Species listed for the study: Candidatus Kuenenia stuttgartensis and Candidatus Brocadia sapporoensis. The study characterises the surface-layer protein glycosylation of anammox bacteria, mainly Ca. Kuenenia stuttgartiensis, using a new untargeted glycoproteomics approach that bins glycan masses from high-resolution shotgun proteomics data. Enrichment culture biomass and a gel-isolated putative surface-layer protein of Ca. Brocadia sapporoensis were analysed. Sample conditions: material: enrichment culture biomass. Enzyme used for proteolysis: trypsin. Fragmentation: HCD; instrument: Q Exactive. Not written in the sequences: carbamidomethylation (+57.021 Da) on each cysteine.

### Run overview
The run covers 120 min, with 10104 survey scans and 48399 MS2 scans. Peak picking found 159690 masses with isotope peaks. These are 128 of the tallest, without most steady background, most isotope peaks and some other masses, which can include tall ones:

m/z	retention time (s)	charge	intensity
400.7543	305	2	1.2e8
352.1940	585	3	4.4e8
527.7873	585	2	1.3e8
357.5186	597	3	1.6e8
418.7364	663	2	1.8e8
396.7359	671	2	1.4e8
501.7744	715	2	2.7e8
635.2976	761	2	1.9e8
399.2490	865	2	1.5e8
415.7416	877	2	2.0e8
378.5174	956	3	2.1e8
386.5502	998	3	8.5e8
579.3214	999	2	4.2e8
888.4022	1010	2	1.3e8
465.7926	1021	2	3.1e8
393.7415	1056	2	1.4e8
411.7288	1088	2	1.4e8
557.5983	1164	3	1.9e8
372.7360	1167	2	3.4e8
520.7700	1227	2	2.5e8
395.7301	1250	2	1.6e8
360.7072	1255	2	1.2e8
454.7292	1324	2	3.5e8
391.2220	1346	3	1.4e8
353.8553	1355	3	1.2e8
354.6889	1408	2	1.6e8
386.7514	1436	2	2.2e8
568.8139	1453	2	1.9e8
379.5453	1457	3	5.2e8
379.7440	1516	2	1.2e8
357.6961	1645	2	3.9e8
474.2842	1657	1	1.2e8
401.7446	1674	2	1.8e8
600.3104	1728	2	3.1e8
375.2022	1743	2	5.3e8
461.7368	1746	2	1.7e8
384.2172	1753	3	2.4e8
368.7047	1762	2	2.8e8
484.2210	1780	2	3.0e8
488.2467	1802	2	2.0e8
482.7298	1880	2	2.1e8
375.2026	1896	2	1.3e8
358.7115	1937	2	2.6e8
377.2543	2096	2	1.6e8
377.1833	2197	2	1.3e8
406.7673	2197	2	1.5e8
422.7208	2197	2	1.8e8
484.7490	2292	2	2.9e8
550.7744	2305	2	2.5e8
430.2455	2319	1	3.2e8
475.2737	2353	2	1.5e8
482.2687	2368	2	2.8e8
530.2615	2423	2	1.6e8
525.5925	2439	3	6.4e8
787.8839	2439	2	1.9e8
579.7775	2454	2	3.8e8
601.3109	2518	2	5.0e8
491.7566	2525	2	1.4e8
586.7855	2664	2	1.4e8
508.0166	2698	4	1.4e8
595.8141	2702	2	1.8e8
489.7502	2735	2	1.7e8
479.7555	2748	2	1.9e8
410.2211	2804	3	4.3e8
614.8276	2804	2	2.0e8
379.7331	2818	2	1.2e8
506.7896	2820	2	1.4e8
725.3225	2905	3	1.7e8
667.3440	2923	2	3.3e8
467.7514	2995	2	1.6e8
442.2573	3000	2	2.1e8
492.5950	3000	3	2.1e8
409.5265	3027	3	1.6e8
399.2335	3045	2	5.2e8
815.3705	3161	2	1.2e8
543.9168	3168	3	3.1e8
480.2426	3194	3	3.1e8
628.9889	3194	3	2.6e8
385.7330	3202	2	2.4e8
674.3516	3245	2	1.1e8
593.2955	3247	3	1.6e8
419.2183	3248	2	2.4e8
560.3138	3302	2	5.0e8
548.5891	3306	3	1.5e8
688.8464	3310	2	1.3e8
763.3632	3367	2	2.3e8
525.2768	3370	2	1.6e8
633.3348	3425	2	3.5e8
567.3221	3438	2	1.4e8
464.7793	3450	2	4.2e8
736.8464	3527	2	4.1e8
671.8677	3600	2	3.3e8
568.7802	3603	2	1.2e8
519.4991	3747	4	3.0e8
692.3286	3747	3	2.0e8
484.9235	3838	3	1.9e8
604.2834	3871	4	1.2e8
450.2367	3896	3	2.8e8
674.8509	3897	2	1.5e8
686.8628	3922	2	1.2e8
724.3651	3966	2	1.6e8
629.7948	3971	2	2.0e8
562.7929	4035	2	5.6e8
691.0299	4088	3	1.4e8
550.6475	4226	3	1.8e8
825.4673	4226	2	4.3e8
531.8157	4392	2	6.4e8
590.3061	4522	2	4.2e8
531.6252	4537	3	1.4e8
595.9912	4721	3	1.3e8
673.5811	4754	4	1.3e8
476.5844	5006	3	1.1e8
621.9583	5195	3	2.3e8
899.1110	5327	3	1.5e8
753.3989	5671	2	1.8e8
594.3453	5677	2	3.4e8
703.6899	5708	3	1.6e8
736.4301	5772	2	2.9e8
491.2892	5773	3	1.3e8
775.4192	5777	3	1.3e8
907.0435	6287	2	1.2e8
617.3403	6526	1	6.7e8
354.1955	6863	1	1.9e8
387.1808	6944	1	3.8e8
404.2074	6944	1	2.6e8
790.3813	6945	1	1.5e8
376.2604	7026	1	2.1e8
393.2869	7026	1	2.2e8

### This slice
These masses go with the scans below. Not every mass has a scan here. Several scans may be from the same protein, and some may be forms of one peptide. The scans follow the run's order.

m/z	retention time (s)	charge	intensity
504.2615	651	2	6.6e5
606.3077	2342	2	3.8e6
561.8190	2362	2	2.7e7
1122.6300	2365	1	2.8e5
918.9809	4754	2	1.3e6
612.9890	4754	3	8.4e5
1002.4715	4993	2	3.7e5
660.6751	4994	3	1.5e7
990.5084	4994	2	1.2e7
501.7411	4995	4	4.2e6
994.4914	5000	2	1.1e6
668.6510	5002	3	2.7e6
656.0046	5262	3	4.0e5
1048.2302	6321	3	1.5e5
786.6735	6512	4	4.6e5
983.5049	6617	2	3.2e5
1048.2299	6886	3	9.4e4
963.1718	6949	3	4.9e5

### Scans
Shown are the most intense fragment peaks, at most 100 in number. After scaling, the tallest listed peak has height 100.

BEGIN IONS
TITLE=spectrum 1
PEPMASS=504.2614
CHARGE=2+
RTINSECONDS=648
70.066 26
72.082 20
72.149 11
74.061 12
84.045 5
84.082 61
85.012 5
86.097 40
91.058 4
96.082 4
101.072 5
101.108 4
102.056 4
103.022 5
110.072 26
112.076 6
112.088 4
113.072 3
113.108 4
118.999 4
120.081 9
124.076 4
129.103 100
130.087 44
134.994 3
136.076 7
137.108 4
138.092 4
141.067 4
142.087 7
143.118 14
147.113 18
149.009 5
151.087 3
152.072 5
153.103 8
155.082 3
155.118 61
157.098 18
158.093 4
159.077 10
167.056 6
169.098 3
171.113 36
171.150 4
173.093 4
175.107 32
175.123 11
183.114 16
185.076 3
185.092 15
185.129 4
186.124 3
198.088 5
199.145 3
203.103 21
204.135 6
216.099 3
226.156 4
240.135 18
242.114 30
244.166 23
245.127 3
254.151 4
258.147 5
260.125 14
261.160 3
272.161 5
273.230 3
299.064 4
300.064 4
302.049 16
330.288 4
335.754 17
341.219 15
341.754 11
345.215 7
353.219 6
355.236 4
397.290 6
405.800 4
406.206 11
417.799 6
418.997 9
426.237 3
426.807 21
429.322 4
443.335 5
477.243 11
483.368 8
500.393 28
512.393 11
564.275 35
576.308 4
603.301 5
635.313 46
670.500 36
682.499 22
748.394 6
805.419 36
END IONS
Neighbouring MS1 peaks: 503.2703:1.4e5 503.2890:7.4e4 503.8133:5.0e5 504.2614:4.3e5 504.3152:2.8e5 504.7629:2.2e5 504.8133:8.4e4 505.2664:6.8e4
Likeliest peptide: TTGLASAGSSR
Estimated confidence: firm
Not ruled out: none
Labelled peaks:
m/z 635.313: y7
m/z 86.097: Imm-L/I
m/z 805.419: y9
m/z 564.275: y6
m/z 175.107: a2
m/z 242.114: b3-H2O
m/z 203.103: b2
m/z 185.092: b2-H2O
m/z 260.125: b3
m/z 74.061: a1
m/z 406.206: y4
m/z 477.243: y5
m/z 748.394: y8
m/z 198.088: int. SAG-H2O
m/z 272.161: int. TGL
m/z 158.093: y1-NH3
m/z 112.088: Imm-R-NH3
m/z 254.151: int. TGL-H2O
m/z 245.127: y2-NH3
m/z 216.099: int. SAG
m/z 426.237: b5-H2O

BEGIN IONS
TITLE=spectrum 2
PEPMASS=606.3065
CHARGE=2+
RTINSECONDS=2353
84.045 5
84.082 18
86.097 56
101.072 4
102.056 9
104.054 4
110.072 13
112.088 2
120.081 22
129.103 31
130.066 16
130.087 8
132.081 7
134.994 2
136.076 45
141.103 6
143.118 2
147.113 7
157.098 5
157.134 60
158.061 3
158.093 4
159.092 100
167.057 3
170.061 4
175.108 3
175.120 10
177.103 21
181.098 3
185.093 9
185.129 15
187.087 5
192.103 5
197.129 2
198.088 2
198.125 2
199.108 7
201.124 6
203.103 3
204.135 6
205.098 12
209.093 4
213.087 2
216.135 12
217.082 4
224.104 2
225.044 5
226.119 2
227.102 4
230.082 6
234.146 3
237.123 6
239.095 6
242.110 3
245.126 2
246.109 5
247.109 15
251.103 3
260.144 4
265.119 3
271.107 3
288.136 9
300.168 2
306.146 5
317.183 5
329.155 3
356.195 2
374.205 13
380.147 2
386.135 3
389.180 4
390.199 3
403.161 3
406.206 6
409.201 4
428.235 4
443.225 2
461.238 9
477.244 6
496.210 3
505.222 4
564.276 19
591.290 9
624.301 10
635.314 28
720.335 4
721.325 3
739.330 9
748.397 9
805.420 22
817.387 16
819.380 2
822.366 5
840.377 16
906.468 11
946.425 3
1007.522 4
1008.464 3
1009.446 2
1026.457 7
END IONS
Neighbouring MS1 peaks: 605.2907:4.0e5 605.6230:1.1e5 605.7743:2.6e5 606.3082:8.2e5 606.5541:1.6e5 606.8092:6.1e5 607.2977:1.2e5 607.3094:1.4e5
Relative to scan 1, this peptide measures about 204.09 Da heavier. Shared peaks include scan 1's y4, y5, y6, y7, y8 and y9.
Likeliest peptide: GFTTGLASAGSSR
Estimated confidence: firm
Not ruled out: none
Labelled peaks:
m/z 86.097: Imm-L/I
m/z 635.314: y7
m/z 805.420: y9
m/z 120.081: Imm-F
m/z 177.103: a2
m/z 564.276: y6
m/z 205.098: b2
m/z 906.468: y10
m/z 175.120: y1
m/z 288.136: b3-H2O
m/z 748.397: y8
m/z 406.206: y4
m/z 477.244: y5
m/z 187.087: b2-H2O
m/z 306.146: b3
m/z 389.180: b4-H2O
m/z 158.093: y1-NH3
m/z 1007.522: y11
m/z 112.088: Imm-R-NH3
m/z 245.126: y2-NH3

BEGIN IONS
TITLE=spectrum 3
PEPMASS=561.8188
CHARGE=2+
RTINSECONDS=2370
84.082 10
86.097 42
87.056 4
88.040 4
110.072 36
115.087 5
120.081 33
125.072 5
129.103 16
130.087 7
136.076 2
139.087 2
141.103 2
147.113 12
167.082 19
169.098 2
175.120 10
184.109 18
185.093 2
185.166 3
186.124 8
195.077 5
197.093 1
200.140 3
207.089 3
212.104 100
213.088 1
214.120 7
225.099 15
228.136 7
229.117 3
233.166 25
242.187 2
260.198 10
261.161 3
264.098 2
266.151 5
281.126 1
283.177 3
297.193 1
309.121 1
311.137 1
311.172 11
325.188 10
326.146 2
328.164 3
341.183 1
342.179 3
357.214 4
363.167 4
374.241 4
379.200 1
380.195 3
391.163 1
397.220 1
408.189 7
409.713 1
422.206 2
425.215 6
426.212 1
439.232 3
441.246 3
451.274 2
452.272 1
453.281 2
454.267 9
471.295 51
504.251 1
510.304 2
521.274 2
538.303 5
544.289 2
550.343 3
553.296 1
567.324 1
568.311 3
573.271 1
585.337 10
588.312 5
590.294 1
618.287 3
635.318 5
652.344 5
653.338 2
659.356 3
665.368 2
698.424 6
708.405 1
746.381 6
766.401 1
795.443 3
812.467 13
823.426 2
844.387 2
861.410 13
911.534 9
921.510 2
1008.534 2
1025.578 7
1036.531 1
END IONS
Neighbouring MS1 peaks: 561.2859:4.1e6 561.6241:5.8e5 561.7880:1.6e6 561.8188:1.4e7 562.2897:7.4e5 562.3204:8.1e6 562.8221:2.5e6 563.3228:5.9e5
Likeliest peptide: PNVNLNPNLK
Estimated confidence: firm
Not ruled out: none
Labelled peaks:
m/z 212.104: b2
m/z 471.295: y4
m/z 86.097: Imm-L/I
m/z 184.109: a2
m/z 129.103: y1-H2O
m/z 812.467: y7
m/z 147.113: y1
m/z 311.172: b3
m/z 325.188: int. LNP
m/z 585.337: y5
m/z 260.198: y2
m/z 84.082: Imm-K-NH3
m/z 454.267: y4-NH3
m/z 911.534: y8
m/z 186.124: int. NV-CO
m/z 1025.578: y9
m/z 228.136: int. NL
m/z 214.120: int. NV
m/z 130.087: y1-NH3
m/z 408.189: b4-NH3
m/z 698.424: y6
m/z 425.215: b4
m/z 652.344: b6
m/z 635.318: b6-NH3
m/z 538.303: b5
m/z 195.077: b2-NH3
m/z 374.241: y3
m/z 357.214: y3-NH3
m/z 87.056: Imm-N
m/z 328.164: int. NVN
m/z 342.179: int. NLN
m/z 441.246: int. NVNL
m/z 439.232: int. NLNP
m/z 568.311: y5-NH3
m/z 200.140: int. NL-CO
m/z 283.177: a3
m/z 795.443: y7-NH3
m/z 326.146: int. NPN
m/z 521.274: b5-NH3
m/z 510.304: a5
m/z 453.281: y4-H2O
m/z 242.187: y2-H2O
m/z 397.220: a4

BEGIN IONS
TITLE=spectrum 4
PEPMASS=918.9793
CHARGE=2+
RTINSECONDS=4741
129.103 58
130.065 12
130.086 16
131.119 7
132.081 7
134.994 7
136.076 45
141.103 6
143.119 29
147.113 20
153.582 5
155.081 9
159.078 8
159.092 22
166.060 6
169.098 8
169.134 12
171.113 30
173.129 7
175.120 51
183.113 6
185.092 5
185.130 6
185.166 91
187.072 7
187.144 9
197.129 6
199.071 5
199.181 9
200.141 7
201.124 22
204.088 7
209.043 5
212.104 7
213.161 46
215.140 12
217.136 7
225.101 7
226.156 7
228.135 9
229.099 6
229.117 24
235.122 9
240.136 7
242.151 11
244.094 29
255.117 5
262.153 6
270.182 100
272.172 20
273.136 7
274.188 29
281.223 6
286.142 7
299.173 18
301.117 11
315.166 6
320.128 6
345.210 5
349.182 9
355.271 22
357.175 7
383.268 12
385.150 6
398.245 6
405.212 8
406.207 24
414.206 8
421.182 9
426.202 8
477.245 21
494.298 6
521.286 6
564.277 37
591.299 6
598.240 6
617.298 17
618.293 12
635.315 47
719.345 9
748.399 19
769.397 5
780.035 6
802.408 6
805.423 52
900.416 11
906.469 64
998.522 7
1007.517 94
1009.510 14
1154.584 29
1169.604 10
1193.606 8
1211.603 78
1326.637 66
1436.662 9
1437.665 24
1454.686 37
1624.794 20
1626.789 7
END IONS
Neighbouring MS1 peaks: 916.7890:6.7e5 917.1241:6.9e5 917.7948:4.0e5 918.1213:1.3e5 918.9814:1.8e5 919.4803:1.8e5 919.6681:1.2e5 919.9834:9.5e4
Against scan 2, this peptide measures about 625.35 Da heavier. Shared peaks include that scan's y4, y5, y6, y7, y8, y9, y10 and y11.
Likeliest peptide: VIGLQDGFTTGLASAGSSR
Estimated confidence: firm
Not ruled out: none
Labelled peaks:
m/z 270.182: b3
m/z 1007.517: y11
m/z 185.166: a2
m/z 1211.603: y13
m/z 1326.637: y14
m/z 906.469: y10
m/z 805.423: y9
m/z 175.120: y1
m/z 635.315: y7
m/z 213.161: b2
m/z 1454.686: y15
m/z 564.277: y6
m/z 171.113: int. IG
m/z 143.119: int. IG-CO
m/z 244.094: int. QD
m/z 1154.584: y12
m/z 406.207: y4
m/z 1437.665: y15-NH3
m/z 355.271: a4
m/z 477.245: y5
m/z 1624.794: y17
m/z 748.399: y8
m/z 299.173: int. GLQ
m/z 617.298: y7-H2O
m/z 383.268: b4
m/z 618.293: y7-NH3
m/z 242.151: int. LQ
m/z 301.117: int. QDG
m/z 719.345: y15-NH3²⁺
m/z 349.182: y3
m/z 159.078: int. TG
m/z 1193.606: y13-H2O
m/z 320.128: int. DGF
m/z 185.130: int. LA
m/z 262.153: y2
m/z 494.298: b5-NH3

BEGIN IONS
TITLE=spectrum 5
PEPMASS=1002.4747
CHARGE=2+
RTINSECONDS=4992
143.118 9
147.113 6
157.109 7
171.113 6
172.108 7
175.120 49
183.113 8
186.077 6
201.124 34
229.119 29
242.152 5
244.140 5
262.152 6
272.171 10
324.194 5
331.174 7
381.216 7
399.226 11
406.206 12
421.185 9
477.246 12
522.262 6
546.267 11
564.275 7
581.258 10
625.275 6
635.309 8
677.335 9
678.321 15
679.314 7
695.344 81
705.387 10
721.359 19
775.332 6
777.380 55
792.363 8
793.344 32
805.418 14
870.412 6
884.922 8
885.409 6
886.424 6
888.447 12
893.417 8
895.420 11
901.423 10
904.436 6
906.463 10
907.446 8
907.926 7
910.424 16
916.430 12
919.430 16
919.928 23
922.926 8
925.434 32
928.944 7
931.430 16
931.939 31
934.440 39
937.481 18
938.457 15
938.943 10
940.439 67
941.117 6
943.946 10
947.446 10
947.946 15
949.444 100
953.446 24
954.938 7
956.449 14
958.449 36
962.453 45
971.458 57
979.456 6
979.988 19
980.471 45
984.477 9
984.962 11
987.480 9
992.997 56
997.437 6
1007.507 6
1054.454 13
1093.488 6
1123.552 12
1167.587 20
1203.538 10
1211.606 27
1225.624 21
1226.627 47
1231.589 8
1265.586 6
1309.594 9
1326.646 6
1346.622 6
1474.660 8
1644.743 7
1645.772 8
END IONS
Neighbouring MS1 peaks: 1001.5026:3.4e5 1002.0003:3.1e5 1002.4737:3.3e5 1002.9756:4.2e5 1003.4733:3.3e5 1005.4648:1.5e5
Likeliest peptide: no confident match

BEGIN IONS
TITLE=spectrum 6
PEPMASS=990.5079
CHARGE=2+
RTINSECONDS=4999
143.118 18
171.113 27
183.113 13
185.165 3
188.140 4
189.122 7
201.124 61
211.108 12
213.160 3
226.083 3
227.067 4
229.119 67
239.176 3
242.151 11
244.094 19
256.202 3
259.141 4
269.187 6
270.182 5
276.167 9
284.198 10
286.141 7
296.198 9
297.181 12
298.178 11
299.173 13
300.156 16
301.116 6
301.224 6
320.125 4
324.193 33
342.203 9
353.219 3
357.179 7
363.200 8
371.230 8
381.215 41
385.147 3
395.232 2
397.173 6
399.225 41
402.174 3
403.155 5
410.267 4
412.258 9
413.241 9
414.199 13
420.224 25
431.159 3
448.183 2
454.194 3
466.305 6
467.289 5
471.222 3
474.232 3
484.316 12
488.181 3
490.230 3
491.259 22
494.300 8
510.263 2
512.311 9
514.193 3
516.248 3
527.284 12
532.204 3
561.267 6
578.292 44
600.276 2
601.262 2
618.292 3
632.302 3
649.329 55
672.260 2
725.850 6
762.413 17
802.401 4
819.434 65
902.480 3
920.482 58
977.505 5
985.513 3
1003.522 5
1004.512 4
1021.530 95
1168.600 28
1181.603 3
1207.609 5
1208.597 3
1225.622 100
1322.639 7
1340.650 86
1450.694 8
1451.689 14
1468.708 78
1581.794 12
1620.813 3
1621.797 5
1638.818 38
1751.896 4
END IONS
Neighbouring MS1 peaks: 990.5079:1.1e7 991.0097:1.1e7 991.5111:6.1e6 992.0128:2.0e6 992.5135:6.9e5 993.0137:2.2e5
Likeliest peptide: EVIGLQDGFTTGLASAGSSR[+14.0157]
Estimated confidence: good
Not ruled out: none
Labelled peaks:
m/z 1225.622: y13
m/z 1021.530: y11
m/z 1340.650: y14
m/z 1468.708: y15
m/z 229.119: b2
m/z 819.434: y9
m/z 201.124: a2
m/z 920.482: y10
m/z 649.329: y7
m/z 578.292: y6
m/z 399.225: b4
m/z 381.215: b4-H2O
m/z 1638.818: y17
m/z 324.193: b3-H2O
m/z 1168.600: y12
m/z 171.113: int. IG
m/z 420.224: y4
m/z 491.259: y5
m/z 244.094: int. QD
m/z 143.118: int. IG-CO
m/z 762.413: y8
m/z 1451.689: y15-NH3
m/z 414.199: int. GLQD
m/z 299.173: int. GLQ
m/z 211.108: b2-H2O
m/z 484.316: a5
m/z 1581.794: y16
m/z 242.151: int. LQ
m/z 284.198: int. IGL
m/z 412.258: int. IGLQ
m/z 276.167: y2
m/z 342.203: b3
m/z 512.311: b5
m/z 1450.694: y15-H2O
m/z 494.300: b5-H2O
m/z 363.200: y3
m/z 371.230: a4
m/z 1322.639: y14-H2O
m/z 357.179: int. LQD
m/z 725.850: y15-H2O²⁺
m/z 301.116: int. QDG
m/z 561.267: y6-NH3
m/z 270.182: int. VIG
m/z 1207.609: y13-H2O
m/z 1003.522: y11-H2O
m/z 1621.797: y17-NH3
m/z 802.401: y9-NH3
m/z 1751.896: y18
m/z 1004.512: y11-NH3
m/z 320.125: int. DGF
m/z 259.141: y2-NH3
m/z 1208.597: y13-NH3
m/z 185.165: int. VI-CO
m/z 902.480: y10-H2O
m/z 474.232: y5-NH3
m/z 632.302: y7-NH3
m/z 1620.813: y17-H2O
m/z 213.160: int. VI
m/z 448.183: int. QDGF

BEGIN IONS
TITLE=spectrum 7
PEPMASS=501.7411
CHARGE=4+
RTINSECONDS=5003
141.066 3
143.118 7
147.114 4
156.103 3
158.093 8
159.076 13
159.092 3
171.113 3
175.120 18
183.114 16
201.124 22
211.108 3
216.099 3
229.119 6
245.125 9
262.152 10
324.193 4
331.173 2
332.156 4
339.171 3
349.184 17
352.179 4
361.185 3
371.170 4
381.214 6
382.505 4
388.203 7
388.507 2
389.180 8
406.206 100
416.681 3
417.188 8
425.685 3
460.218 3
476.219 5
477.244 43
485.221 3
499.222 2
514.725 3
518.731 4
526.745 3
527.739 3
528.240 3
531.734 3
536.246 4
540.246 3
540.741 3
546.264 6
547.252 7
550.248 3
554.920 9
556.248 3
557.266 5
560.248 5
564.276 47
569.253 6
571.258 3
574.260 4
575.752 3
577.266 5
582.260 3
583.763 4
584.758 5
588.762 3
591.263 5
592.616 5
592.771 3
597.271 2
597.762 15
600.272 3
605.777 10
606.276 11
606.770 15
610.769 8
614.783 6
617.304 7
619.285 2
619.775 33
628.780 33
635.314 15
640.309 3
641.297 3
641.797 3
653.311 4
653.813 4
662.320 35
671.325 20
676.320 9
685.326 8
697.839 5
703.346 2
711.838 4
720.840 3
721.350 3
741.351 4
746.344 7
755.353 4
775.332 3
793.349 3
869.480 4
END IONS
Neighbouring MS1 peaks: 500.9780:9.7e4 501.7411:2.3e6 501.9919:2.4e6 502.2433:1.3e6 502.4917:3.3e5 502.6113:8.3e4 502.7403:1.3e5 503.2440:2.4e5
Likeliest peptide: EVIGLQDGFTTGLASAGSSR + a calcium ion in place of two protons (+37.947 Da) (site open)
Estimated confidence: tentative
Not ruled out: none
Labelled peaks:
m/z 406.206: y4
m/z 564.276: y6
m/z 477.244: y5
m/z 175.120: y1
m/z 349.184: y3
m/z 635.314: y7
m/z 262.152: y2
m/z 245.125: y2-NH3
m/z 158.093: y1-NH3
m/z 389.180: y4-NH3
m/z 547.252: y6-NH3
m/z 617.304: y7-H2O
m/z 546.264: y6-H2O
m/z 332.156: y3-NH3
m/z 775.332: b7-H2O
m/z 216.099: int. SAG
m/z 793.349: b7
m/z 460.218: y5-NH3
m/z 331.173: y3-H2O

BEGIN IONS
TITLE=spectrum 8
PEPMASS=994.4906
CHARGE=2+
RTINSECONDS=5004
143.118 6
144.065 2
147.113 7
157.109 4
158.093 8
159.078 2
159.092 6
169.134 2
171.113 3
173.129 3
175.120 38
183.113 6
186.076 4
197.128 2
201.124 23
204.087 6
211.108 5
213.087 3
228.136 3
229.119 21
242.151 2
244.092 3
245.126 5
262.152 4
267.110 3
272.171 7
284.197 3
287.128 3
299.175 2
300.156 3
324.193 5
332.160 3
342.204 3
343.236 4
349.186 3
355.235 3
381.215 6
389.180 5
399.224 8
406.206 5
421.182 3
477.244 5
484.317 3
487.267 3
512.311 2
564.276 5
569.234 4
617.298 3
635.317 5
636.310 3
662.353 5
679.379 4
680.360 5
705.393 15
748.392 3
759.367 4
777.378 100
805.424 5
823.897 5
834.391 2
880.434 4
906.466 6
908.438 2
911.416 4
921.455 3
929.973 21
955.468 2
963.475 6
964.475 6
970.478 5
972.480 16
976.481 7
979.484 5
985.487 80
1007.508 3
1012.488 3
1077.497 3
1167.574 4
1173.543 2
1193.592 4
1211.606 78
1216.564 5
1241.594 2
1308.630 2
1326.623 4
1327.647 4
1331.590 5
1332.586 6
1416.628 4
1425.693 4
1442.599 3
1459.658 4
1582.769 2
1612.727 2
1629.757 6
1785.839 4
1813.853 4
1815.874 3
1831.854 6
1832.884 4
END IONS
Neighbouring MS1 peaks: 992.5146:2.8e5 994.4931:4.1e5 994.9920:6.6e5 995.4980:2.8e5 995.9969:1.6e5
Likeliest peptide: unknown

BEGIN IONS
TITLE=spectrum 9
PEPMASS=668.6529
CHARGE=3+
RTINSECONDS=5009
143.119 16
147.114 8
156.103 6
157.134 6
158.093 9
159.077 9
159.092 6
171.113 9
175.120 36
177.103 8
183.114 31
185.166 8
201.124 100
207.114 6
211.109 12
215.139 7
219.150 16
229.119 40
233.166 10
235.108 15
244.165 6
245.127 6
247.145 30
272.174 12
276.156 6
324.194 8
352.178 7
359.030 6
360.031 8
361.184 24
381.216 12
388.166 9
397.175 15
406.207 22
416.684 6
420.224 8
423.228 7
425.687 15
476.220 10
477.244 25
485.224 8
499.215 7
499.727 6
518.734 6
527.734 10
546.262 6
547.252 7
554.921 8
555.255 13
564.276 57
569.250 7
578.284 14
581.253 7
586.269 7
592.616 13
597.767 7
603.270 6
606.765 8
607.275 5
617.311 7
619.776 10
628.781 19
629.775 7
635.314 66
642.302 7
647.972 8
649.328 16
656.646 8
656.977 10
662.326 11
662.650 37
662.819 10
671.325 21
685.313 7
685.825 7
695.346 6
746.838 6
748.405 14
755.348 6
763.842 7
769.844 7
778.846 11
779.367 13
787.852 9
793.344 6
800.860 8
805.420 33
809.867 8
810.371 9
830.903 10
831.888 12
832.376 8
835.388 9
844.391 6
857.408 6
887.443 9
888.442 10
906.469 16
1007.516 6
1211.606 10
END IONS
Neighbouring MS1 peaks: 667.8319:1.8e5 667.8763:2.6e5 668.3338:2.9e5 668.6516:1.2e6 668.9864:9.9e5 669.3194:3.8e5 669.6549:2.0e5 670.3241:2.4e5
Likeliest peptide: none found

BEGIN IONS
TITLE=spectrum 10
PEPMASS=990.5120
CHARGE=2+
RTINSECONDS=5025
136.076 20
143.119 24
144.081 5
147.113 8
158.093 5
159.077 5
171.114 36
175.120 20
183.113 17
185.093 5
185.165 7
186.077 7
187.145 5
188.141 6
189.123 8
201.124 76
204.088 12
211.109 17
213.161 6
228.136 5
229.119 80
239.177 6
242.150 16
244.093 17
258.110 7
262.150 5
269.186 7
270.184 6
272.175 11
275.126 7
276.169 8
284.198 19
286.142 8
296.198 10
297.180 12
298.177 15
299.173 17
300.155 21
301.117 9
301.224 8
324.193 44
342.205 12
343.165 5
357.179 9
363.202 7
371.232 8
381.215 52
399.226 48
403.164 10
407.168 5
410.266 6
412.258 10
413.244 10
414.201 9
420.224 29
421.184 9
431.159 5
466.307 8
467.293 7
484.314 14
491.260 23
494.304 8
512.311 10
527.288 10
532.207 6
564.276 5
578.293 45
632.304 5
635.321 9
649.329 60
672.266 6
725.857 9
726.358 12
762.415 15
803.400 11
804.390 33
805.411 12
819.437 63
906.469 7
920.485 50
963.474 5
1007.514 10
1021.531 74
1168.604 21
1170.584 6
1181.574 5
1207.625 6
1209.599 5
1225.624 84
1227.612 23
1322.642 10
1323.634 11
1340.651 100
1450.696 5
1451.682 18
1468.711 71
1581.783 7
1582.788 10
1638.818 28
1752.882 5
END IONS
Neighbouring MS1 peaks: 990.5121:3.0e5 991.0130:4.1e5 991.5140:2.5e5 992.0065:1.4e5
The same neutral mass and time as scan 6, whose y10, y11, y12, y13, y14, y15, y16 and y17 are here too. So this is probably the same peptide, though this scan can't settle it alone.
Likeliest peptide: no reliable match

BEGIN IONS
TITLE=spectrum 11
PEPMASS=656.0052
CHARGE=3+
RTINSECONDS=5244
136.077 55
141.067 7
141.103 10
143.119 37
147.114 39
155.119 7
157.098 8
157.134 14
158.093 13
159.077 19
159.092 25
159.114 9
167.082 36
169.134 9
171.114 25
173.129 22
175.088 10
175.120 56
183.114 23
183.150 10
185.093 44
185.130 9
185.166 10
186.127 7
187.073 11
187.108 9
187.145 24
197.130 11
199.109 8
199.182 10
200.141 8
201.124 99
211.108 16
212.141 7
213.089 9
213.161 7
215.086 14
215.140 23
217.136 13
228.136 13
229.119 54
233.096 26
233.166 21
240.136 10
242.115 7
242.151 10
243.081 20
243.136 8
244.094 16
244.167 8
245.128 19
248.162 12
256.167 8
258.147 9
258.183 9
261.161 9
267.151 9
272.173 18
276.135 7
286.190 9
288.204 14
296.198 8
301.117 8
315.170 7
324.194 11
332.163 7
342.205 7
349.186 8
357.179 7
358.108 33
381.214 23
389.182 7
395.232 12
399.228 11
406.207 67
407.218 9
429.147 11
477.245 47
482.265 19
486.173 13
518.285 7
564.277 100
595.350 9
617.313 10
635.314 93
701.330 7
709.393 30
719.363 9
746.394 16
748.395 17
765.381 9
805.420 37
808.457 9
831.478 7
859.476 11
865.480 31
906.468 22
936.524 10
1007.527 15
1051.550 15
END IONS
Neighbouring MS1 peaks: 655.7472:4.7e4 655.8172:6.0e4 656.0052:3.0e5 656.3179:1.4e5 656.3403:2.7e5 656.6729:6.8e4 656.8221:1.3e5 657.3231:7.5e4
Relative to scan 6, this peptide measures about 14.01 Da lighter. Recurring here: scan 6's b2, b3 and b4. Shifted by that mass: scan 6's y3 to 349.186, y4 to 406.207, y5 to 477.245, y6 to 564.277, y7 to 635.314.
Likeliest peptide: EVIGLQDGFTTGLASAGSSR
Estimated confidence: firm
Not ruled out: none
Labelled peaks:
m/z 564.277: y6
m/z 201.124: a2
m/z 635.314: y7
m/z 406.207: y4
m/z 175.120: y1
m/z 229.119: b2
m/z 477.245: y5
m/z 805.420: y9
m/z 381.214: b4-H2O
m/z 906.468: y10
m/z 245.128: y2-NH3
m/z 748.395: y8
m/z 211.108: b2-H2O
m/z 1007.527: y11
m/z 158.093: y1-NH3
m/z 324.194: b3-H2O
m/z 399.228: b4
m/z 242.151: int. GLA
m/z 301.117: int. QDG
m/z 349.186: y3
m/z 357.179: int. LQD
m/z 342.205: b3
m/z 389.182: y4-NH3

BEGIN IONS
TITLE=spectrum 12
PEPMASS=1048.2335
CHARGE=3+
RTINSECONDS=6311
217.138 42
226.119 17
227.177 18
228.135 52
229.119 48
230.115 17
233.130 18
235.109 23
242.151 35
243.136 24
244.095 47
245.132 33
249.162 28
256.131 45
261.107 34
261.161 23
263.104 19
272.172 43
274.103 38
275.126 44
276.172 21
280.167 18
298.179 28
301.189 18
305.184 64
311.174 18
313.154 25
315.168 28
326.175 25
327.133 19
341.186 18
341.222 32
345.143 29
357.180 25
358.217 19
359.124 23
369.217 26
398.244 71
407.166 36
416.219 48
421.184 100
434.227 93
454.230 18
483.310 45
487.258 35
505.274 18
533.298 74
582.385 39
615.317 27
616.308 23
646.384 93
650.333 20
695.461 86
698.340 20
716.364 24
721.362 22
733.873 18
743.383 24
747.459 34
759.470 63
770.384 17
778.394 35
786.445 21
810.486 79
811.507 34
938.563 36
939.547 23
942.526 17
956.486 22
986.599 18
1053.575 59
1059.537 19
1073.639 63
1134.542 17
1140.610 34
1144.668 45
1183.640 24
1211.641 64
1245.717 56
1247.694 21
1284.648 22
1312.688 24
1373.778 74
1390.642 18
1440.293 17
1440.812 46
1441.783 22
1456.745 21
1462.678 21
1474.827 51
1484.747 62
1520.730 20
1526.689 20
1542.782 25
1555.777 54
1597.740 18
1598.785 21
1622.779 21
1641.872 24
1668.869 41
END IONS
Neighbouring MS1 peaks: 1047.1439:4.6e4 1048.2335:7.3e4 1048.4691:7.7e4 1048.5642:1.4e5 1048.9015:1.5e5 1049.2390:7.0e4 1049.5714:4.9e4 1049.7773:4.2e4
Likeliest peptide: VRVQVIDQDSATGDALTGATASNIILVETGK
Estimated confidence: firm
Not ruled out: none
Labelled peaks:
m/z 434.227: y4
m/z 646.384: y6
m/z 695.461: b6
m/z 810.486: b7
m/z 533.298: y5
m/z 1373.778: y14
m/z 305.184: y3
m/z 1211.641: b11
m/z 1073.639: y10
m/z 759.470: y7
m/z 1484.747: b14
m/z 1053.575: b9
m/z 1245.717: y12
m/z 1555.777: b15
m/z 228.135: int. VQ
m/z 1474.827: y15
m/z 416.219: y4-H2O
m/z 229.119: int. ID
m/z 244.095: int. DQ
m/z 483.310: b4
m/z 1144.668: y11
m/z 1668.869: b16
m/z 582.385: b5
m/z 938.563: b8
m/z 778.394: b15²⁺
m/z 1140.610: b10
m/z 341.222: int. QVI
m/z 345.143: int. ATGD
m/z 315.168: int. SNI
m/z 357.180: int. IDQ
m/z 1312.688: b12
m/z 359.124: int. DQD
m/z 1456.745: a14
m/z 986.599: y9
m/z 227.177: int. II
m/z 733.873: b14-H2O²⁺
m/z 230.115: int. ATG

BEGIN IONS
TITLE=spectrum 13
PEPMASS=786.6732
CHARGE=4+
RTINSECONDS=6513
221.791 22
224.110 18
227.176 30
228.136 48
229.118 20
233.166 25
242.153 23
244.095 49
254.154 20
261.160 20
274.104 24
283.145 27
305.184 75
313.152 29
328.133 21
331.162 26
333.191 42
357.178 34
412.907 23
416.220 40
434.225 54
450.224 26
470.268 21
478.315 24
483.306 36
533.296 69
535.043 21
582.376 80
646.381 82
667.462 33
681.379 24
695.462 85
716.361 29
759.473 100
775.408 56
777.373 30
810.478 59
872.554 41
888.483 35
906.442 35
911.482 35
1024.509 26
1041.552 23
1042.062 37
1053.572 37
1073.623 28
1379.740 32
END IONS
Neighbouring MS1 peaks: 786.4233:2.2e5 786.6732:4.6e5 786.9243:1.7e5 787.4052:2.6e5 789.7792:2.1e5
Likeliest peptide: VRVQVIDQDSATGDALTGATASNIILVETGK as its M+1 isotope
Estimated confidence: good
Not ruled out: none
Labelled peaks:
m/z 759.473: y7
m/z 695.462: b6
m/z 646.381: y6
m/z 582.376: b5
m/z 305.184: y3
m/z 533.296: y5
m/z 810.478: b7
m/z 434.225: y4
m/z 244.095: int. DQ
m/z 228.136: int. VQ
m/z 872.554: y8
m/z 416.220: y4-H2O
m/z 1053.572: b9
m/z 483.306: b4
m/z 357.178: int. IDQ
m/z 667.462: a6
m/z 227.176: int. II
m/z 1073.623: y10
m/z 331.162: int. TGAT
m/z 274.104: int. DSA
m/z 242.153: b4²⁺
m/z 229.118: int. ID

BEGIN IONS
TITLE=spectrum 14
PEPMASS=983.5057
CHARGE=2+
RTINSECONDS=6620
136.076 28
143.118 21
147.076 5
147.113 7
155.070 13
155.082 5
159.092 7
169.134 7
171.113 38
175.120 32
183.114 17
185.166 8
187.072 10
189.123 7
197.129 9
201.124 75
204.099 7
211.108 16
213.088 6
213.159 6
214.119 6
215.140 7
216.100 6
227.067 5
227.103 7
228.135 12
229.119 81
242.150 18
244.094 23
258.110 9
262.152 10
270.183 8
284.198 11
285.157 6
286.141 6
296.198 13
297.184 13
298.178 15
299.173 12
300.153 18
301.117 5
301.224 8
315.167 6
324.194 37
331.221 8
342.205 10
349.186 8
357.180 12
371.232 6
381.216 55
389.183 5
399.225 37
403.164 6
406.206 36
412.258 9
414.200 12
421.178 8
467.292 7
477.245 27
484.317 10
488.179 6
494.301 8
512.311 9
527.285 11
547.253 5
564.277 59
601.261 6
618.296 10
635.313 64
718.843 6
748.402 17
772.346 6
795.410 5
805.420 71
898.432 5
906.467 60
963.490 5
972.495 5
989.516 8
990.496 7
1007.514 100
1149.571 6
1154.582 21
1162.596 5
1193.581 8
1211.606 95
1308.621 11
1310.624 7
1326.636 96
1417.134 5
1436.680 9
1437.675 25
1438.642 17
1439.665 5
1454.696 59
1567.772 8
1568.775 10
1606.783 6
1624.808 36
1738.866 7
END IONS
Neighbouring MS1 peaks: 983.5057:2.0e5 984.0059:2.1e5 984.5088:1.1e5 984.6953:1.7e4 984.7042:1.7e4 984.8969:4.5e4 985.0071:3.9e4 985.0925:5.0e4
Same neutral mass as scan 11, in a different charge state, but 23 min later. Shared peaks include scan 11's y4, y5, y6, y7, y8, y9, y10 and y11.
Likeliest peptide: EVIGLQDGFTTGLASAGSSR
Estimated confidence: firm
Not ruled out: none
Labelled peaks:
m/z 1007.514: y11
m/z 1326.636: y14
m/z 1211.606: y13
m/z 229.119: b2
m/z 201.124: a2
m/z 805.420: y9
m/z 635.313: y7
m/z 906.467: y10
m/z 1454.696: y15
m/z 564.277: y6
m/z 381.216: b4-H2O
m/z 171.113: int. IG
m/z 324.194: b3-H2O
m/z 399.225: b4
m/z 406.206: y4
m/z 1624.808: y17
m/z 175.120: y1
m/z 477.245: y5
m/z 1437.675: y15-NH3
m/z 244.094: int. QD
m/z 1154.582: y12
m/z 143.118: int. IG-CO
m/z 242.150: int. LQ
m/z 748.402: y8
m/z 211.108: b2-H2O
m/z 357.180: int. LQD
m/z 299.173: int. GLQ
m/z 414.200: int. GLQD
m/z 284.198: int. IGL
m/z 1308.621: y14-H2O
m/z 1568.775: y16 M+1
m/z 262.152: y2
m/z 484.317: a5
m/z 342.205: b3
m/z 512.311: b5
m/z 412.258: int. IGLQ
m/z 1436.680: y15-H2O
m/z 989.516: y11-H2O
m/z 185.166: int. VI-CO
m/z 349.186: y3
m/z 494.301: b5-H2O
m/z 1567.772: y16
m/z 270.183: int. VIG
m/z 990.496: y11-NH3
m/z 1606.783: y17-H2O
m/z 718.843: y15-H2O²⁺
m/z 213.159: int. VI
m/z 371.232: a4
m/z 216.100: int. SAG
m/z 389.183: y4-NH3
m/z 301.117: int. QDG
m/z 547.253: y6-NH3

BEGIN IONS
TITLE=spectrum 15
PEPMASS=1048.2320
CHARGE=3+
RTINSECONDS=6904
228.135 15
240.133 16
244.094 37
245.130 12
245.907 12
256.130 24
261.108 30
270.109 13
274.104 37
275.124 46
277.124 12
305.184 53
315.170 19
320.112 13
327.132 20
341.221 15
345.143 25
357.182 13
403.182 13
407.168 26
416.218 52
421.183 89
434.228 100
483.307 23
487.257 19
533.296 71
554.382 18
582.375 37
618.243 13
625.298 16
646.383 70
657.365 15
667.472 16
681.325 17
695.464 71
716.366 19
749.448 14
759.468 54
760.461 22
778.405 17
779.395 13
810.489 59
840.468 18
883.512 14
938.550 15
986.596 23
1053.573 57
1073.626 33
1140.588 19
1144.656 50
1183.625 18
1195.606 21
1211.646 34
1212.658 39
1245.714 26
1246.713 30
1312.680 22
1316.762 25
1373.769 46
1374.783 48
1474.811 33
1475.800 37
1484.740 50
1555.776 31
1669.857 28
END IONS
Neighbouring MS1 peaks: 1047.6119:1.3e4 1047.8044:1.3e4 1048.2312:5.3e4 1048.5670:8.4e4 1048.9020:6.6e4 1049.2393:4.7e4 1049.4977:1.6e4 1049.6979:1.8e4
The same precursor as scan 12, but 10 min later. Shared peaks include scan 12's y6, y7, y9, y10, y11, y12, y14 and y15.
Likeliest peptide: VRVQVIDQDSATGDALTGATASNIILVETGK
Estimated confidence: firm
Not ruled out: none
Labelled peaks:
m/z 434.228: y4
m/z 533.296: y5
m/z 695.464: b6
m/z 646.383: y6
m/z 810.489: b7
m/z 1053.573: b9
m/z 759.468: y7
m/z 305.184: y3
m/z 416.218: y4-H2O
m/z 1484.740: b14
m/z 1144.656: y11
m/z 1374.783: y14 M+1
m/z 1373.769: y14
m/z 1212.658: b11 M+1
m/z 244.094: int. DQ
m/z 582.375: b5
m/z 274.104: int. DSA
m/z 1211.646: b11
m/z 1073.626: y10
m/z 1474.811: y15
m/z 1555.776: b15
m/z 1246.713: y12 M+1
m/z 1245.714: y12
m/z 345.143: int. ATGD
m/z 1316.762: y13
m/z 483.307: b4
m/z 986.596: y9
m/z 1312.680: b12
m/z 315.170: int. SNI
m/z 554.382: a5
m/z 938.550: b8
m/z 228.135: int. VQ
m/z 341.221: int. QVI
m/z 357.182: int. IDQ

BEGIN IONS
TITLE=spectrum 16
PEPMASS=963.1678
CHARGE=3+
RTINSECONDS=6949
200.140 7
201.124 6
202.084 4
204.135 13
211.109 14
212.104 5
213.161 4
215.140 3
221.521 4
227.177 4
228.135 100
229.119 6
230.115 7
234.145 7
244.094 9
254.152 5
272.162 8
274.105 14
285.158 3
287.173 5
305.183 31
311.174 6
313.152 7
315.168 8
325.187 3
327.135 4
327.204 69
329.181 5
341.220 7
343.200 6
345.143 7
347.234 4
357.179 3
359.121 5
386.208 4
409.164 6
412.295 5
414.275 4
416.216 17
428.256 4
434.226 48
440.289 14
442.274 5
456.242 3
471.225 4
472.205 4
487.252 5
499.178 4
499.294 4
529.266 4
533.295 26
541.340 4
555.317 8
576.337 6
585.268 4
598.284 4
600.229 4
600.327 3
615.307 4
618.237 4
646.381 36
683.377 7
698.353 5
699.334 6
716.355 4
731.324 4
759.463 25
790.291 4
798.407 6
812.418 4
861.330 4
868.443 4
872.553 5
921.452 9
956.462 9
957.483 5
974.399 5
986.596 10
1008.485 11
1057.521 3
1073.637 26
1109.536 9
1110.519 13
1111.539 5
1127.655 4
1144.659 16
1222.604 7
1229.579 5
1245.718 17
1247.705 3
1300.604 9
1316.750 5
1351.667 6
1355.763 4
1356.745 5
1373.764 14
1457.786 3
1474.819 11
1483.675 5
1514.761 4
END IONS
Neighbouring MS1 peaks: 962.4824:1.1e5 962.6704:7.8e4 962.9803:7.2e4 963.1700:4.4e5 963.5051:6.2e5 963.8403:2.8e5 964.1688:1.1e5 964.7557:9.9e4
Relative to scan 15, this peptide measures about 255.19 Da lighter. Recurring here: that scan's y7, y9, y10, y11, y12, y13, y14 and y15. Shifted by that mass: that scan's b11 to 956.462 (b9 here), b15 to 1300.604 (b13 here).
Likeliest peptide: VQVIDQDSATGDALTGATASNIILVETGK
Estimated confidence: good
Not ruled out: none
Labelled peaks:
m/z 228.135: b2
m/z 327.204: b3
m/z 434.226: y4
m/z 646.381: y6
m/z 305.183: y3
m/z 533.295: y5
m/z 1073.637: y10
m/z 759.463: y7
m/z 1245.718: y12
m/z 416.216: y4-H2O
m/z 1144.659: y11
m/z 274.105: int. DSA
m/z 211.109: b2-NH3
m/z 1373.764: y14
m/z 440.289: b4
m/z 204.135: y2
m/z 1474.819: y15
m/z 986.596: y9
m/z 956.462: b9
m/z 1300.604: b13
m/z 244.094: int. DQ
m/z 555.317: b5
m/z 315.168: int. SNI
m/z 272.162: int. LTG
m/z 200.140: a2
m/z 345.143: int. ATGD
m/z 230.115: int. ATG
m/z 683.377: b6
m/z 341.220: int. QVI
m/z 343.200: int. ALTG
m/z 201.124: int. ID-CO
m/z 798.407: b7
m/z 229.119: int. ID
m/z 1316.750: y13
m/z 412.295: a4
m/z 287.173: y3-H2O
m/z 1356.745: y14-NH3
m/z 1229.579: b12
m/z 872.553: y8
m/z 212.104: int. ATG-H2O
m/z 359.121: int. DQD
m/z 254.152: int. LTG-H2O
m/z 202.084: int. SN
m/z 386.208: int. ASNI
m/z 1355.763: y14-H2O
m/z 227.177: int. II
m/z 213.161: int. VI
m/z 428.256: int. SNII
m/z 472.205: int. IDQD
m/z 1457.786: y15-NH3
m/z 1057.521: b10
m/z 215.140: int. LT
m/z 357.179: int. IDQ

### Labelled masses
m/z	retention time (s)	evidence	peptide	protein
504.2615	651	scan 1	TTGLASAGSSR	S-layer protein (A0A6G7GLF5)
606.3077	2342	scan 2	GFTTGLASAGSSR	S-layer protein (A0A6G7GLF5)
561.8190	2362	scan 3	PNVNLNPNLK	S-layer protein (A0A6G7GLF5)
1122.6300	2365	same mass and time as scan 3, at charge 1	PNVNLNPNLK	S-layer protein (A0A6G7GLF5)
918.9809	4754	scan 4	VIGLQDGFTTGLASAGSSR	S-layer protein (A0A6G7GLF5)
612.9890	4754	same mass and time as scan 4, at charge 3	VIGLQDGFTTGLASAGSSR	S-layer protein (A0A6G7GLF5)
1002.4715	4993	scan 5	no label	-
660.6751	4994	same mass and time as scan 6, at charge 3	EVIGLQDGFTTGLASAGSSR[+14.0157]	S-layer protein (A0A6G7GLF5)
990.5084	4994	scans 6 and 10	EVIGLQDGFTTGLASAGSSR[+14.0157]	S-layer protein (A0A6G7GLF5)
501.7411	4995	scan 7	EVIGLQDGFTTGLASAGSSR and a calcium ion in place of two protons (+37.947 Da), position not fixed by the fragments (only a guess)	S-layer protein (A0A6G7GLF5), if the peptide is right
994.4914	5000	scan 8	no label	-
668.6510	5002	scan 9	no label	-
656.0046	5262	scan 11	EVIGLQDGFTTGLASAGSSR	S-layer protein (A0A6G7GLF5)
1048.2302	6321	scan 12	VRVQVIDQDSATGDALTGATASNIILVETGK	S-layer protein (A0A6G7GLF5)
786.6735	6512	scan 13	VRVQVIDQDSATGDALTGATASNIILVETGK as its M+1 isotope	S-layer protein (A0A6G7GLF5)
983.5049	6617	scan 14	EVIGLQDGFTTGLASAGSSR	S-layer protein (A0A6G7GLF5)
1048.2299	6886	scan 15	VRVQVIDQDSATGDALTGATASNIILVETGK	S-layer protein (A0A6G7GLF5)
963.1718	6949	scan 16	VQVIDQDSATGDALTGATASNIILVETGK	S-layer protein (A0A6G7GLF5)

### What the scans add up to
- Scans 1, 2, 3, 4, 6, 11, 12, 13, 14, 15 and 16: 7 peptides of S-layer protein (KsCSTR_09970, A0A6G7GLF5, Kuenenia stuttgartiensis). These scans cover residues 224-284 of its 1563 residues. Scan 7 may belong here too.